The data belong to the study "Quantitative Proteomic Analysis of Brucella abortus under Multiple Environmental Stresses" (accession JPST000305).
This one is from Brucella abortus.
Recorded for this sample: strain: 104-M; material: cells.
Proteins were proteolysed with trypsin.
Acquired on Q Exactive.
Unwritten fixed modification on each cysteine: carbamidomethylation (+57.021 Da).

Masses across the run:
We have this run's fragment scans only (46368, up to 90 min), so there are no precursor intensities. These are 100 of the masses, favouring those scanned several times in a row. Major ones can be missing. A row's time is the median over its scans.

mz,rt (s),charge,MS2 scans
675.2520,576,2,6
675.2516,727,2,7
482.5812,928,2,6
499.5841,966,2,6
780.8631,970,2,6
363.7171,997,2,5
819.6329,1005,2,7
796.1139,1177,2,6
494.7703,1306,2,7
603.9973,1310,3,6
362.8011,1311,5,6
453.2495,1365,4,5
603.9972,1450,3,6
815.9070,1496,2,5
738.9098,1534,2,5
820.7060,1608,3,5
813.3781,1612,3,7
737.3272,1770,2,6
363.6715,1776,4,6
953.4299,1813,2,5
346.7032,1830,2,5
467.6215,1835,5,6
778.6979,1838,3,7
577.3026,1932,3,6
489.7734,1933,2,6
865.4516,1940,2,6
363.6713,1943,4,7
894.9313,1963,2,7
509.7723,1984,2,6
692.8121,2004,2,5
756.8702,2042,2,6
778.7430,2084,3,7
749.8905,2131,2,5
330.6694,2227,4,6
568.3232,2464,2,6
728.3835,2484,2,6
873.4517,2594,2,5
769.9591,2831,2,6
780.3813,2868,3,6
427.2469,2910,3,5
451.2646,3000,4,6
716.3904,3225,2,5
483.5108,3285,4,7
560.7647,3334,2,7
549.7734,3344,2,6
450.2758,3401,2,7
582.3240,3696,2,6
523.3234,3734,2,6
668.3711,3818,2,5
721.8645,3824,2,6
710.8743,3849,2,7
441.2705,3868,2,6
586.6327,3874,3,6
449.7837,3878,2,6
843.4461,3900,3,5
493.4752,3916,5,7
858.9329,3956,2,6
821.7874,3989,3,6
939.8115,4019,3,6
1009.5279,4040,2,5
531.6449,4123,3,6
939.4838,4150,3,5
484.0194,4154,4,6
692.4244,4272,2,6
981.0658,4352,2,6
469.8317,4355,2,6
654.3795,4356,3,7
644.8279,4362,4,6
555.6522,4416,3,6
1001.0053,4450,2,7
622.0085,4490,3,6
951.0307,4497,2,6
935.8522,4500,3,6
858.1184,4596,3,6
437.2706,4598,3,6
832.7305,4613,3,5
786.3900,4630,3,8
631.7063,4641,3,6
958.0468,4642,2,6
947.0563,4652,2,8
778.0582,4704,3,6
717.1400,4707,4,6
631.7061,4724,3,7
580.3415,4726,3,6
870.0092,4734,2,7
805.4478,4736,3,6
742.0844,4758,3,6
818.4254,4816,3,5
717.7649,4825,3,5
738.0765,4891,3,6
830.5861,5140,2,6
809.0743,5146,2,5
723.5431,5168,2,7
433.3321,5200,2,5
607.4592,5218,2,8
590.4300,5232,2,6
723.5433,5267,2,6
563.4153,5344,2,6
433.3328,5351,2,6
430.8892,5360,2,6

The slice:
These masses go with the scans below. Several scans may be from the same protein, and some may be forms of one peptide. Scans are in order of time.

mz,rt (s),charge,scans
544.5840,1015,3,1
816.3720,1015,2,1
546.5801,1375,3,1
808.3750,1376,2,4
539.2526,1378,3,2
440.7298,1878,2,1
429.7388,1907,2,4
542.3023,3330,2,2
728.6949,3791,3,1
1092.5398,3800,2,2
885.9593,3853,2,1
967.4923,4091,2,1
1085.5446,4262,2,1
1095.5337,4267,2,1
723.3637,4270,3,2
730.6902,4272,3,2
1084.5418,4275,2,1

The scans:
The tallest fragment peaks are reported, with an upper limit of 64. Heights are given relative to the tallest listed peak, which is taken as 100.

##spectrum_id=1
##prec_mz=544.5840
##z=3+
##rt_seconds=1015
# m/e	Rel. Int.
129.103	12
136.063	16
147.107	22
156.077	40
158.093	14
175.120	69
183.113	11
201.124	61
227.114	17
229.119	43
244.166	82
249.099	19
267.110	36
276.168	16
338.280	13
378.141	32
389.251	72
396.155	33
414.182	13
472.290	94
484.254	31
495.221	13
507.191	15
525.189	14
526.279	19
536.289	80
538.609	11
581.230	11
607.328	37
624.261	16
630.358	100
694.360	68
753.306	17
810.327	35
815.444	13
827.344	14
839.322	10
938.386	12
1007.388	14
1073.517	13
Fragment assignments: 175.12 y1 +R, 276.17 y2 +T, 389.25 y3 +L, 536.29 y4 +M[Oxidation], 607.33 y5 +A, 694.36 y6 +S, 229.12 b2 +VE, 495.22 b4 +EH, 624.26 b5 +E, 753.31 b6 +E, 810.33 b7 +G, 938.39 b8 +Q, 158.09 y1-NH3, 472.29 y4-CH4SO, 630.36 y6-CH4SO, 815.44 y8-CH4SO, 201.12 a2, 249.10 internal EH-H2O, 267.11 internal EH, 378.14 internal EEH-H2O, 396.16 internal EEH
Plausible peptides:
1) VEEHEEGQSAM[Oxidation]LTR, 99%

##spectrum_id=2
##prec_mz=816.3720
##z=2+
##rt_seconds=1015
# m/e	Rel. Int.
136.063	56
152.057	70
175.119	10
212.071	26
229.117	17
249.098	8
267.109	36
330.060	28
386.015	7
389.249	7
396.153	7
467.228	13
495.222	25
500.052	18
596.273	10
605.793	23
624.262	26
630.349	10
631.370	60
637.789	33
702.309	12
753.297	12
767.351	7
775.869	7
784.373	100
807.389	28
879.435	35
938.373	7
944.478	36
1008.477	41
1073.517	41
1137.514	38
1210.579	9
Same neutral mass as scan 1, at another charge and at about the same time. Recurring here: that scan's b2, b4, b5, b6, b8, y1 and y3.
Fragment assignments: 175.12 y1 +R, 389.25 y3 +LT, 879.44 y8, 1008.48 y9 +E, 1137.51 y10 +E, 637.79 y11++ +H, 702.31 y12++ +E, 229.12 b2 +VE, 495.22 b4 +EH, 624.26 b5 +E, 753.30 b6 +E, 938.37 b8 +GQ, 944.48 y9-CH4SO, 1073.52 y10-CH4SO, 1210.58 y11-CH4SO, 605.79 y11-CH4SO++, 784.37 precursor-CH4SO++, 396.15 internal EEH
Plausible peptides:
1) VEEHEEGQSAM[Oxidation]LTR, 99%

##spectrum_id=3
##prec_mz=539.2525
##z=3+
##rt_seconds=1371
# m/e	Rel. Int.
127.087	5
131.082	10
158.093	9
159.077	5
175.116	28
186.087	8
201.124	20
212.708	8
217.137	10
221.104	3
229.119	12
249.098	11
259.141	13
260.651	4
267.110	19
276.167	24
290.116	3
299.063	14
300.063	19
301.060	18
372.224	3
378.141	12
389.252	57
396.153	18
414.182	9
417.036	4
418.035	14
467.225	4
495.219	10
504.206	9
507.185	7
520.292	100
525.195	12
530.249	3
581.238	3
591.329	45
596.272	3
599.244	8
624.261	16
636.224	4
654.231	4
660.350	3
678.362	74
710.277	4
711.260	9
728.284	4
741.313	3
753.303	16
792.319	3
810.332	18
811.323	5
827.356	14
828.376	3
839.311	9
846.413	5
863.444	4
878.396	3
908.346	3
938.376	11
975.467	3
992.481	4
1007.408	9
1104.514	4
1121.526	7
Compared with scan 2, this peptide measures about 15.99 Da lighter. Recurring here: that scan's b2, b4, b5, b6, b8, y1 and y3. Moved by the same mass: that scan's y8 to 863.44, y9 to 992.48, y10 to 1121.53.
Fragment assignments: 175.12 y1 +R, 276.17 y2 +T, 389.25 y3 +L, 520.29 y4 +M, 260.65 y4++, 591.33 y5 +A, 678.36 y6 +S, 863.44 y8 +GQ, 992.48 y9 +E, 1121.53 y10 +E, 229.12 b2 +VE, 495.22 b4 +EH, 624.26 b5 +E, 753.30 b6 +E, 810.33 b7 +G, 938.38 b8 +Q, 158.09 y1-NH3, 259.14 y2-NH3, 372.22 y3-NH3, 660.35 y6-H2O, 846.41 y8-NH3, 975.47 y9-NH3, 1104.51 y10-NH3, 792.32 b7-H2O, 1007.41 b9-H2O, 504.21 b9-H2O++, 201.12 a2, 467.23 a4, 596.27 a5, 131.08 internal SA-CO, 159.08 internal SA, 186.09 internal GQ, 249.10 internal EH-H2O, 267.11 internal EH, 290.12 internal SAM, 378.14 internal EEH-H2O, 396.15 internal EEH, 525.20 internal EEHE
Plausible peptides:
1) VEEHEEGQSAMLTR, 99%

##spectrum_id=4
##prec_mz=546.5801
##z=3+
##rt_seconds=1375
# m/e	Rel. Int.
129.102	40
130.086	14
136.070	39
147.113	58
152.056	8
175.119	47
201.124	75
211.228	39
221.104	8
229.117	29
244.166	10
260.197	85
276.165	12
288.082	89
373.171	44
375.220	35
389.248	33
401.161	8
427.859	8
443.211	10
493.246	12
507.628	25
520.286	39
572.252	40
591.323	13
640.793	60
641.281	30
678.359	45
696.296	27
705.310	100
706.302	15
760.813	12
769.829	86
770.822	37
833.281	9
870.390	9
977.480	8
Against scan 3, the neutral mass is about 21.98 Da heavier. Recurring here: that scan's b2, y1, y2, y3, y4, y5 and y6.
Fragment assignments: 175.12 y1 +R, 276.17 y2 +T, 389.25 y3 +L, 520.29 y4 +M, 591.32 y5 +A, 678.36 y6 +S, 572.25 y10++, 640.79 y11++ +H, 705.31 y12++ +E, 769.83 y13++ +E, 229.12 b2 +VE, 696.30 y12-H2O++, 760.81 y13-H2O++, 201.12 a2
Plausible peptides:
1) VEEHEEGQSAMLTR + a sodium ion in place of a proton (+21.982 Da) (site open), 90%

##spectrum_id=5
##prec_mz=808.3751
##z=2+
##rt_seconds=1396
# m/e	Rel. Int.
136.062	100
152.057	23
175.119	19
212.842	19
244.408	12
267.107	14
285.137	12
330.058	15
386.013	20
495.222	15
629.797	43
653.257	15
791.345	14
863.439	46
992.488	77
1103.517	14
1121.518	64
Same neutral mass as scan 3, at another charge and at about the same time. The peaks in common include scan 3's b4, y1, y8, y9 and y10.
Fragment assignments: 175.12 y1 +R, 863.44 y8, 992.49 y9 +E, 1121.52 y10 +E, 629.80 y11++ +H, 495.22 b4, 1103.52 y10-H2O, 267.11 internal EH
Plausible peptides:
1) VEEHEEGQSAMLTR, 90%

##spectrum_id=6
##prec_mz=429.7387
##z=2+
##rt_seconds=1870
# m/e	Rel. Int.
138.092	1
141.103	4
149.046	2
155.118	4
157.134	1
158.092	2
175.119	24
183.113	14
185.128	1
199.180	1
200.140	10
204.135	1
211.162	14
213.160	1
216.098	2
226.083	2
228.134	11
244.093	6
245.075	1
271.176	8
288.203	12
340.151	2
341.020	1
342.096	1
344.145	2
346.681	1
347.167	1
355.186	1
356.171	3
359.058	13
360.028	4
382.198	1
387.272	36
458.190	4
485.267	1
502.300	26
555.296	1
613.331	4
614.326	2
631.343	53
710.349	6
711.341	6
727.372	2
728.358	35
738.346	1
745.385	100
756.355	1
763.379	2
Fragment assignments: 175.12 y1 +R, 288.20 y2 +L, 387.27 y3 +V, 502.30 y4 +D, 631.34 y5 +E, 745.39 y6 +N, 228.13 b2 +IN, 158.09 y1-NH3, 271.18 y2-NH3, 613.33 y5-H2O, 727.37 y6-H2O, 728.36 y6-NH3, 340.15 b3-NH3, 200.14 a2, 213.16 internal VL, 216.10 internal NE-CO, 226.08 internal NE-H2O, 244.09 internal NE, 245.08 internal ED, 344.15 internal EDV, 458.19 internal NEDV
Plausible peptides:
1) INEDVLR, 99%

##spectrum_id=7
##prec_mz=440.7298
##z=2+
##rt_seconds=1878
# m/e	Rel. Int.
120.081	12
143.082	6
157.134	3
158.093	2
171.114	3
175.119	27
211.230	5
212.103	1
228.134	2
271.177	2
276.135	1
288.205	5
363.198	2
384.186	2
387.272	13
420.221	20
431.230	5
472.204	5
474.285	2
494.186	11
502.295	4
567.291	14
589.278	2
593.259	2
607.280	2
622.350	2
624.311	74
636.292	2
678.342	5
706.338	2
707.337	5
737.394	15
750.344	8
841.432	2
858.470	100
Compared with scan 6, the neutral mass is about 21.98 Da heavier. Shared peaks include scan 6's b2, y1, y2, y3 and y4.
Fragment assignments: 175.12 y1 +R, 288.21 y2 +L, 387.27 y3 +V, 502.30 y4 +D, 384.19 y6++ +NE[Cation:Na], 228.13 b2 +IN, 494.19 b4 +E[Cation:Na]D, 593.26 b5 +V, 706.34 b6 +L, 158.09 y1-NH3, 271.18 y2-NH3, 636.29 y5-NH3, 750.34 y6-NH3, 678.34 a6
Plausible peptides:
1) INEDVLR + a sodium ion in place of a proton (+21.982 Da) (site open), 90%

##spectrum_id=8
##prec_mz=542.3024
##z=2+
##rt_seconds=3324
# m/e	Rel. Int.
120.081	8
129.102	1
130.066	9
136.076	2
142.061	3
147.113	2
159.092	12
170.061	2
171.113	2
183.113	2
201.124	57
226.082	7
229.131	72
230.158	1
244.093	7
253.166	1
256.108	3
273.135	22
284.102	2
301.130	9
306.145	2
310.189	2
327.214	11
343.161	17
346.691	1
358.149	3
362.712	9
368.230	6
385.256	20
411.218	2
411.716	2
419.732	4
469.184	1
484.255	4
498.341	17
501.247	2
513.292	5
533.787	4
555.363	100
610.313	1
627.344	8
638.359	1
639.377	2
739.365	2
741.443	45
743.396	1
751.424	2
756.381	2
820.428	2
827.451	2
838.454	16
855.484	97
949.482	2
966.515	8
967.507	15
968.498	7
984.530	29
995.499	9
Fragment assignments: 385.26 y3 +RPL, 498.34 y4 +L, 555.36 y5 +G, 741.44 y6 +W, 855.48 y7 +N, 984.53 y8 +E, 343.16 b3 +VEN, 368.23 y3-NH3, 362.71 y6-NH3++, 838.45 y7-NH3, 419.73 y7-NH3++, 966.52 y8-H2O, 967.51 y8-NH3, 484.26 y8-NH3++, 201.12 a2, 533.79 precursor-NH3++, 171.11 internal GL, 226.08 internal EN-H2O, 244.09 internal EN, 273.14 internal NW-CO, 301.13 internal NW, 327.21 internal GLR, 358.15 internal NWG, 513.29 internal WGLR, 159.09 immonium W
Plausible peptides:
1) VENWGLRPL, 99%

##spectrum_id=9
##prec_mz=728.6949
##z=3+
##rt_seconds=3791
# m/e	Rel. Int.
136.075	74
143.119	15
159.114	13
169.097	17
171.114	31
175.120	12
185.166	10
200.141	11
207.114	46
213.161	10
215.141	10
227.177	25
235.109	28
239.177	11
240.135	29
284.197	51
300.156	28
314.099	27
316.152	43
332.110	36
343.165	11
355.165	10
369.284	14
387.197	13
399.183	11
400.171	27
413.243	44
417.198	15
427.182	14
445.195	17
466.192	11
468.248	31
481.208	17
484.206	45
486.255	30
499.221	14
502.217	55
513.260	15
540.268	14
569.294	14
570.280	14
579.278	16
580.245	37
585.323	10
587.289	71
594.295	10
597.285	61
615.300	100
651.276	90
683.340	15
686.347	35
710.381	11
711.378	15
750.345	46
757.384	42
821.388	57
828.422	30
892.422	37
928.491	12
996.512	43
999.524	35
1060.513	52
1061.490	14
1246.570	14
Fragment assignments: 175.12 y1 +R, 580.25 y4 +EM[Oxidation]E, 651.28 y5 +A, 750.35 y6 +V, 821.39 y7 +A, 892.42 y8 +A, 1060.51 y10 +PA, 1246.57 y12 +DA, 235.11 b2 +AY, 499.22 b4 +YT, 711.38 b6 +LV, 686.35 y6-CH4SO, 757.38 y7-CH4SO, 828.42 y8-CH4SO, 996.51 y10-CH4SO, 481.21 b4-H2O, 594.30 b5-H2O, 207.11 a2, 240.14 internal APA, 300.16 internal IDA, 343.17 internal NID, 355.17 internal DAPA, 136.08 immonium Y
Plausible peptides:
1) AYYTLVNIDAPAAAVAEM[Oxidation]ER, 99%

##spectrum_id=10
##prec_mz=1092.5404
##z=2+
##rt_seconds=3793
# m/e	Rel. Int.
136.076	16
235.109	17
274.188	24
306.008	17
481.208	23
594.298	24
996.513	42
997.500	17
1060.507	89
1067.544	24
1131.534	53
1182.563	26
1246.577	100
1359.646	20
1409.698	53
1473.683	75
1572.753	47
The same neutral mass as scan 9, at another charge and at about the same time. Shared peaks include scan 9's b2, y10 and y12.
Fragment assignments: 1060.51 y10, 1131.53 y11 +A, 1246.58 y12 +D, 1359.65 y13 +I, 1473.68 y14 +N, 1572.75 y15 +V, 235.11 b2 +AY, 1067.54 y11-CH4SO, 1182.56 y12-CH4SO, 1409.70 y14-CH4SO, 481.21 b4-H2O, 594.30 b5-H2O, 136.08 immonium Y
Plausible peptides:
1) AYYTLVNIDAPAAAVAEM[Oxidation]ER, 90%

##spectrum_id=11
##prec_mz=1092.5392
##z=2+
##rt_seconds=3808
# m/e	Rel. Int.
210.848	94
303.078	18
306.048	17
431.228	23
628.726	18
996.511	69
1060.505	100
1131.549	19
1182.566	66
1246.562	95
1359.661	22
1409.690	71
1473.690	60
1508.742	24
Same precursor as scan 10 and at about the same time. Recurring here: that scan's y10, y11, y12, y13 and y14.
Fragment assignments: 1060.51 y10, 1131.55 y11 +A, 1246.56 y12 +D, 1359.66 y13 +I, 1473.69 y14 +N, 996.51 y10-CH4SO, 1182.57 y12-CH4SO, 1409.69 y14-CH4SO
Plausible peptides:
1) AYYTLVNIDAPAAAVAEM[Oxidation]ER, 90%

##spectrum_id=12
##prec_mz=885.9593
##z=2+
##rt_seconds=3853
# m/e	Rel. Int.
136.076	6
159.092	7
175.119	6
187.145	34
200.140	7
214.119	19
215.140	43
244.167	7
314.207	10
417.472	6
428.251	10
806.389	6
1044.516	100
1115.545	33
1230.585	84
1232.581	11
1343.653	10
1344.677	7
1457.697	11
Fragment assignments: 175.12 y1 +R, 1044.52 y10, 1115.55 y11 +A, 1230.59 y12 +D, 1343.65 y13 +I, 1457.70 y14 +N, 215.14 b2 +TL, 314.21 b3 +V, 428.25 b4 +N, 187.15 a2, 214.12 internal VN
Plausible peptides:
1) TLVNIDAPAAAVAEMER, 90%

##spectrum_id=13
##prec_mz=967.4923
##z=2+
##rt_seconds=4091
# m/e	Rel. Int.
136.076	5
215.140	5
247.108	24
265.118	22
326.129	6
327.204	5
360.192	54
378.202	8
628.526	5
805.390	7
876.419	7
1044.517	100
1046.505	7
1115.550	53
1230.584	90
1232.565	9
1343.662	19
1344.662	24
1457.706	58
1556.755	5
Relative to scan 12, the neutral mass is about 163.07 Da heavier. Recurring here: that scan's y10, y11, y12, y13 and y14. Shifted by that mass: that scan's b2 to 378.20 (b3 here).
Fragment assignments: 805.39 y7, 876.42 y8 +A, 1044.52 y10 +PA, 1115.55 y11 +A, 1230.58 y12 +D, 1343.66 y13 +I, 1457.71 y14 +N, 265.12 b2 +YT, 378.20 b3 +L, 247.11 b2-H2O, 360.19 b3-H2O, 215.14 internal TL, 327.20 internal LVN, 136.08 immonium Y, 1344.66 y13 M+1
Plausible peptides:
1) YTLVNIDAPAAAVAEMER, 99%

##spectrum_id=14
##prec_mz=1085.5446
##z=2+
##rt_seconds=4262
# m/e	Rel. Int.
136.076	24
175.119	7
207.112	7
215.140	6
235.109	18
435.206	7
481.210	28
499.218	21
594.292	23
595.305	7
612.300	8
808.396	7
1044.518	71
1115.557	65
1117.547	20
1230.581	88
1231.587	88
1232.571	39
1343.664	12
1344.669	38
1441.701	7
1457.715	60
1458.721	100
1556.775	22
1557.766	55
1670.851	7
Fragment assignments: 175.12 y1 +R, 435.21 y3 +ME, 1044.52 y10, 1115.56 y11 +A, 1230.58 y12 +D, 1343.66 y13 +I, 1457.72 y14 +N, 1556.78 y15 +V, 235.11 b2 +AY, 499.22 b4 +YT, 612.30 b5 +L, 481.21 b4-H2O, 594.29 b5-H2O, 808.40 b7-NH3, 207.11 a2, 215.14 internal TL, 136.08 immonium Y, 1231.59 y12 M+1, 1344.67 y13 M+1, 1458.72 y14 M+1, 1557.77 y15 M+1
Plausible peptides:
1) AYYTLVNIDAPAAAVAEMER picked at isotope +2, 99%

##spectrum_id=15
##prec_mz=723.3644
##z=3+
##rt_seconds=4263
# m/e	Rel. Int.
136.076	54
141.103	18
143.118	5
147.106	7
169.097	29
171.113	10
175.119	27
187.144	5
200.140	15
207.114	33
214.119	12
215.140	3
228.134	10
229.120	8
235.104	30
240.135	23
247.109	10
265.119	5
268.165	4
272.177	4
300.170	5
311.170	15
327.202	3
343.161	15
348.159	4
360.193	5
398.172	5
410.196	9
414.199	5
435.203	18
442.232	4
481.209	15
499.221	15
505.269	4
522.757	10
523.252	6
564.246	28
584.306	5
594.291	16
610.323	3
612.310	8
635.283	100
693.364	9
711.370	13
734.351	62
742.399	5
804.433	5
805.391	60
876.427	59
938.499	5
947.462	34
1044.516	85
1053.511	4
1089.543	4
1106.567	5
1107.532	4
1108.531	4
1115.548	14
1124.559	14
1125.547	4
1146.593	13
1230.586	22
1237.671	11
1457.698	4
Compared with scan 9, the neutral mass is about 15.99 Da lighter. Shared peaks include that scan's b4, b6 and y1. Moved by the same mass: scan 9's y4 to 564.25, y5 to 635.28, y6 to 734.35, y7 to 805.39, y8 to 876.43.
Fragment assignments: 175.12 y1 +R, 435.20 y3 +ME, 564.25 y4 +E, 635.28 y5 +A, 734.35 y6 +V, 805.39 y7 +A, 876.43 y8 +A, 947.46 y9 +A, 1044.52 y10 +P, 522.76 y10++, 1115.55 y11 +A, 1230.59 y12 +D, 1457.70 y14 +NI, 398.17 b3 +AYY, 499.22 b4 +T, 612.31 b5 +L, 711.37 b6 +V, 938.50 b8 +NI, 1124.56 b10 +DA, 481.21 b4-H2O, 594.29 b5-H2O, 693.36 b6-H2O, 1106.57 b10-H2O, 1107.53 b10-NH3, 207.11 a2, 584.31 a5, 141.10 internal AP-CO, 143.12 internal AV-CO, 169.10 internal AP, 171.11 internal AV, 187.14 internal TL-CO, 200.14 internal NI-CO, 214.12 internal VN, 215.14 internal TL, 228.13 internal NI, 229.12 internal ID, 240.14 internal APA, 247.11 internal YT-H2O, 265.12 internal YT, 311.17 internal APAA, 327.20 internal LVN, 343.16 internal NID, 414.20 internal NIDA, 442.23 internal VNID, 136.08 immonium Y, 1108.53 b10-NH3 M+1
Plausible peptides:
1) AYYTLVNIDAPAAAVAEMER, 99%

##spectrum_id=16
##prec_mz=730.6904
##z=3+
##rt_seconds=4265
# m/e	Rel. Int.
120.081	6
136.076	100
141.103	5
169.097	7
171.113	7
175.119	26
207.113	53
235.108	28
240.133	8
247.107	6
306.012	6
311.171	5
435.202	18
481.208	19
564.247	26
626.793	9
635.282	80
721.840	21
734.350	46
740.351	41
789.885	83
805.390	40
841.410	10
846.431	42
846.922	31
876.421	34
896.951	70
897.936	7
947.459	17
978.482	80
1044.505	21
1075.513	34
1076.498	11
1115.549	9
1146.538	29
Against scan 15, the neutral mass is about 21.98 Da heavier. Shared peaks include that scan's y4, y5, y6, y7, y8, y9, y10 and y11. Shifted by that mass: scan 15's b10 to 1146.54.
Fragment assignments: 175.12 y1 +R, 435.20 y3 +ME, 564.25 y4 +E, 635.28 y5 +A, 734.35 y6 +V, 805.39 y7 +A, 876.42 y8 +A, 947.46 y9 +A, 1044.51 y10 +P, 1115.55 y11 +A, 626.79 y12++ +D[Cation:Na], 740.35 y14++ +NI, 789.89 y15++ +V, 846.43 y16++ +L, 896.95 y17++ +T, 978.48 y18++ +Y, 235.11 b2 +AY, 1075.51 b9, 1146.54 b10 +A, 481.21 b4-H2O, 207.11 a2, 141.10 internal AP-CO, 169.10 internal AP, 171.11 internal AV, 240.13 internal APA, 311.17 internal APAA, 136.08 immonium Y
Plausible peptides:
1) AYYTLVNIDAPAAAVAEMER and a sodium ion in place of a proton (+21.982 Da), position not fixed by the fragments, 90%

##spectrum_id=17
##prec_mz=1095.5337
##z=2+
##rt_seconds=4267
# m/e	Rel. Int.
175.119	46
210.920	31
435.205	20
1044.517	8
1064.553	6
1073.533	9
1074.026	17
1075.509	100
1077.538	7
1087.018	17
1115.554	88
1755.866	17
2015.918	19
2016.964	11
Fragment assignments: 175.12 y1 +R, 435.21 y3 +ME, 1044.52 y10, 1115.55 y11 +A, 1075.51 b9, 1755.87 b17, 1087.02 precursor-NH3++
Plausible peptides:
1) AYYTLVNIDAPAAAVAEMER with a sodium ion in place of a proton (+21.982 Da); the site is not settled, 40%
2) other, 60%

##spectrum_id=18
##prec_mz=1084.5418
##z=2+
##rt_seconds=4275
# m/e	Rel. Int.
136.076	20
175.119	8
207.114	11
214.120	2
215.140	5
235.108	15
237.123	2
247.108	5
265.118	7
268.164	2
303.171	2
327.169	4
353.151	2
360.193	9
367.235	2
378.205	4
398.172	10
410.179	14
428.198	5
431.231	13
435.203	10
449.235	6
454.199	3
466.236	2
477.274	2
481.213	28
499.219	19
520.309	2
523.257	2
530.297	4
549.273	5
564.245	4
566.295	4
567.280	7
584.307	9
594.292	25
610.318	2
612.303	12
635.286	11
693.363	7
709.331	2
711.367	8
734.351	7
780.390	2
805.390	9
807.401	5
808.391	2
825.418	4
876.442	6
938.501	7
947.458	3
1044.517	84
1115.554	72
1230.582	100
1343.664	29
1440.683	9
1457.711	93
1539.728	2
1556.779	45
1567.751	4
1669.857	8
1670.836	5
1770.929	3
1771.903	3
The same neutral mass as scan 15, in a different charge state and at about the same time. The peaks in common include scan 15's y5, y6, y7, y9, y10, y11, y12 and y14.
Fragment assignments: 175.12 y1 +R, 435.20 y3 +ME, 564.25 y4 +E, 635.29 y5 +A, 734.35 y6 +V, 805.39 y7 +A, 947.46 y9 +AA, 1044.52 y10 +P, 1115.55 y11 +A, 1230.58 y12 +D, 1343.66 y13 +I, 1457.71 y14 +N, 1556.78 y15 +V, 1669.86 y16 +L, 235.11 b2 +AY, 398.17 b3 +Y, 499.22 b4 +T, 612.30 b5 +L, 711.37 b6 +V, 825.42 b7 +N, 938.50 b8 +I, 549.27 y11-H2O++, 1440.68 y14-NH3, 481.21 b4-H2O, 594.29 b5-H2O, 693.36 b6-H2O, 807.40 b7-H2O, 808.39 b7-NH3, 207.11 a2, 584.31 a5, 214.12 internal VN, 215.14 internal TL, 237.12 internal YT-CO, 247.11 internal YT-H2O, 265.12 internal YT, 360.19 internal YTL-H2O, 378.21 internal YTL, 477.27 internal YTLV, 136.08 immonium Y
Plausible peptides:
1) AYYTLVNIDAPAAAVAEMER, 99%

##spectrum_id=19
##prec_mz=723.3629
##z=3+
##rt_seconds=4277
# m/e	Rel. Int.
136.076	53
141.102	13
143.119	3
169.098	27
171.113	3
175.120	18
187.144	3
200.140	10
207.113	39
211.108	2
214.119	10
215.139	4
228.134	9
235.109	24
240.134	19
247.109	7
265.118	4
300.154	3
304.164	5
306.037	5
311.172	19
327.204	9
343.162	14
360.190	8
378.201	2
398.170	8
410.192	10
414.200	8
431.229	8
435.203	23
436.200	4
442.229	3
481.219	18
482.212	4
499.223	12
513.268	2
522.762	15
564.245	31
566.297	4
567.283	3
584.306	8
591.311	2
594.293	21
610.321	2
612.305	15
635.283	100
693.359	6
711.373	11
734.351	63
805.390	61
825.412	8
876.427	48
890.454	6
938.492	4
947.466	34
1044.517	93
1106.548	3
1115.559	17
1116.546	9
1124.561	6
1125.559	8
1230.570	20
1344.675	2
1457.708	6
Same neutral mass as scan 18, at another charge and at about the same time. Shared peaks include that scan's y5, y6, y7, y9, y10, y11, y12 and y14.
Fragment assignments: 175.12 y1 +R, 304.16 y2 +E, 435.20 y3 +M, 564.25 y4 +E, 635.28 y5 +A, 734.35 y6 +V, 805.39 y7 +A, 876.43 y8 +A, 947.47 y9 +A, 1044.52 y10 +P, 522.76 y10++, 1115.56 y11 +A, 1230.57 y12 +D, 1457.71 y14 +NI, 235.11 b2 +AY, 398.17 b3 +Y, 499.22 b4 +T, 612.31 b5 +L, 711.37 b6 +V, 825.41 b7 +N, 938.49 b8 +I, 1124.56 b10 +DA, 594.29 b5-H2O, 693.36 b6-H2O, 1106.55 b10-H2O, 207.11 a2, 584.31 a5, 141.10 internal AP-CO, 143.12 internal AV-CO, 169.10 internal AP, 171.11 internal AV, 187.14 internal TL-CO, 200.14 internal NI-CO, 214.12 internal VN, 215.14 internal TL, 228.13 internal NI, 240.13 internal APA, 247.11 internal YT-H2O, 265.12 internal YT, 300.15 internal IDA, 311.17 internal APAA, 327.20 internal LVN, 343.16 internal NID, 360.19 internal YTL-H2O, 378.20 internal YTL, 414.20 internal NIDA, 442.23 internal VNID, 136.08 immonium Y, 1125.56 b10 M+1
Plausible peptides:
1) AYYTLVNIDAPAAAVAEMER, 99%

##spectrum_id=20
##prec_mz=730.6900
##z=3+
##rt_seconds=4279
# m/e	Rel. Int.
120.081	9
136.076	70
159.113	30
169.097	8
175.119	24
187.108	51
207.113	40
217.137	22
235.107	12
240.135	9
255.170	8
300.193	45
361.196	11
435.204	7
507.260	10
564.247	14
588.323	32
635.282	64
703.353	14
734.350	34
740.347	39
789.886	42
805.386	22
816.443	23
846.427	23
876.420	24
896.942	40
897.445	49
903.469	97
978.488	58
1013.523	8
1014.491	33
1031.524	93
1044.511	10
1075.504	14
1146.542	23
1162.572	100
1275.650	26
The same precursor as scan 16 and at about the same time. Recurring here: scan 16's y7, y8, y10, y14++, y15++, y16++, y17++ and y18++.
Fragment assignments: 175.12 y1 +R, 435.20 y3 +ME, 564.25 y4 +E, 635.28 y5 +A, 734.35 y6 +V, 805.39 y7 +A, 876.42 y8 +A, 1044.51 y10 +PA, 740.35 y14++, 789.89 y15++ +V, 846.43 y16++ +L, 896.94 y17++ +T, 978.49 y18++ +Y, 235.11 b2 +AY, 1075.50 b9, 1146.54 b10 +A, 207.11 a2, 169.10 internal AP, 240.14 internal APA, 136.08 immonium Y, 897.45 y17++ M+1
Plausible peptides:
1) AYYTLVNIDAPAAAVAEMER and a sodium ion in place of a proton (+21.982 Da), position not fixed by the fragments, 90%

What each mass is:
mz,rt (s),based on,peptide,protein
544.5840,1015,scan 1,VEEHEEGQSAM[Oxidation]LTR,rpsF
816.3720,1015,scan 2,VEEHEEGQSAM[Oxidation]LTR,rpsF
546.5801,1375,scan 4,VEEHEEGQSAMLTR with a sodium ion in place of a proton (+21.982 Da) (unlocalised),rpsF
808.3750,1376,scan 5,VEEHEEGQSAMLTR,rpsF
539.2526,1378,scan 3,VEEHEEGQSAMLTR,rpsF
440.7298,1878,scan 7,"INEDVLR and a sodium ion in place of a proton (+21.982 Da), position not fixed by the fragments",rpsF
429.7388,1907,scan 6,INEDVLR,rpsF
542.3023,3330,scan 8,VENWGLRPL,rpsF
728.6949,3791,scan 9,AYYTLVNIDAPAAAVAEM[Oxidation]ER,rpsF
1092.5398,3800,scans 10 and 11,AYYTLVNIDAPAAAVAEM[Oxidation]ER,rpsF
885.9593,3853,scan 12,TLVNIDAPAAAVAEMER,rpsF
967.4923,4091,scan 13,YTLVNIDAPAAAVAEMER,rpsF
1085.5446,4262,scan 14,AYYTLVNIDAPAAAVAEMER picked at isotope +2,rpsF
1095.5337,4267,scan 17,AYYTLVNIDAPAAAVAEMER with a sodium ion in place of a proton (+21.982 Da) (unlocalised) (only a guess),"rpsF, if the peptide is right"
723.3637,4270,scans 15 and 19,AYYTLVNIDAPAAAVAEMER,rpsF
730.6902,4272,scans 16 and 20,AYYTLVNIDAPAAAVAEMER with a sodium ion in place of a proton (+21.982 Da); the site is not settled,rpsF
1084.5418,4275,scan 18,AYYTLVNIDAPAAAVAEMER,rpsF

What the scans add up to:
- Scans 1, 2, 3, 4, 5, 6, 7, 8, 9, 10, 11, 12, 13, 14, 15, 16, 18, 19 and 20: 6 peptides of Small ribosomal subunit protein bS6 (rpsF, Q57ER2). These scans cover residues 40-48, 58-77, 81-87 and 93-106 of its 148 residues. Scan 17 may belong here too.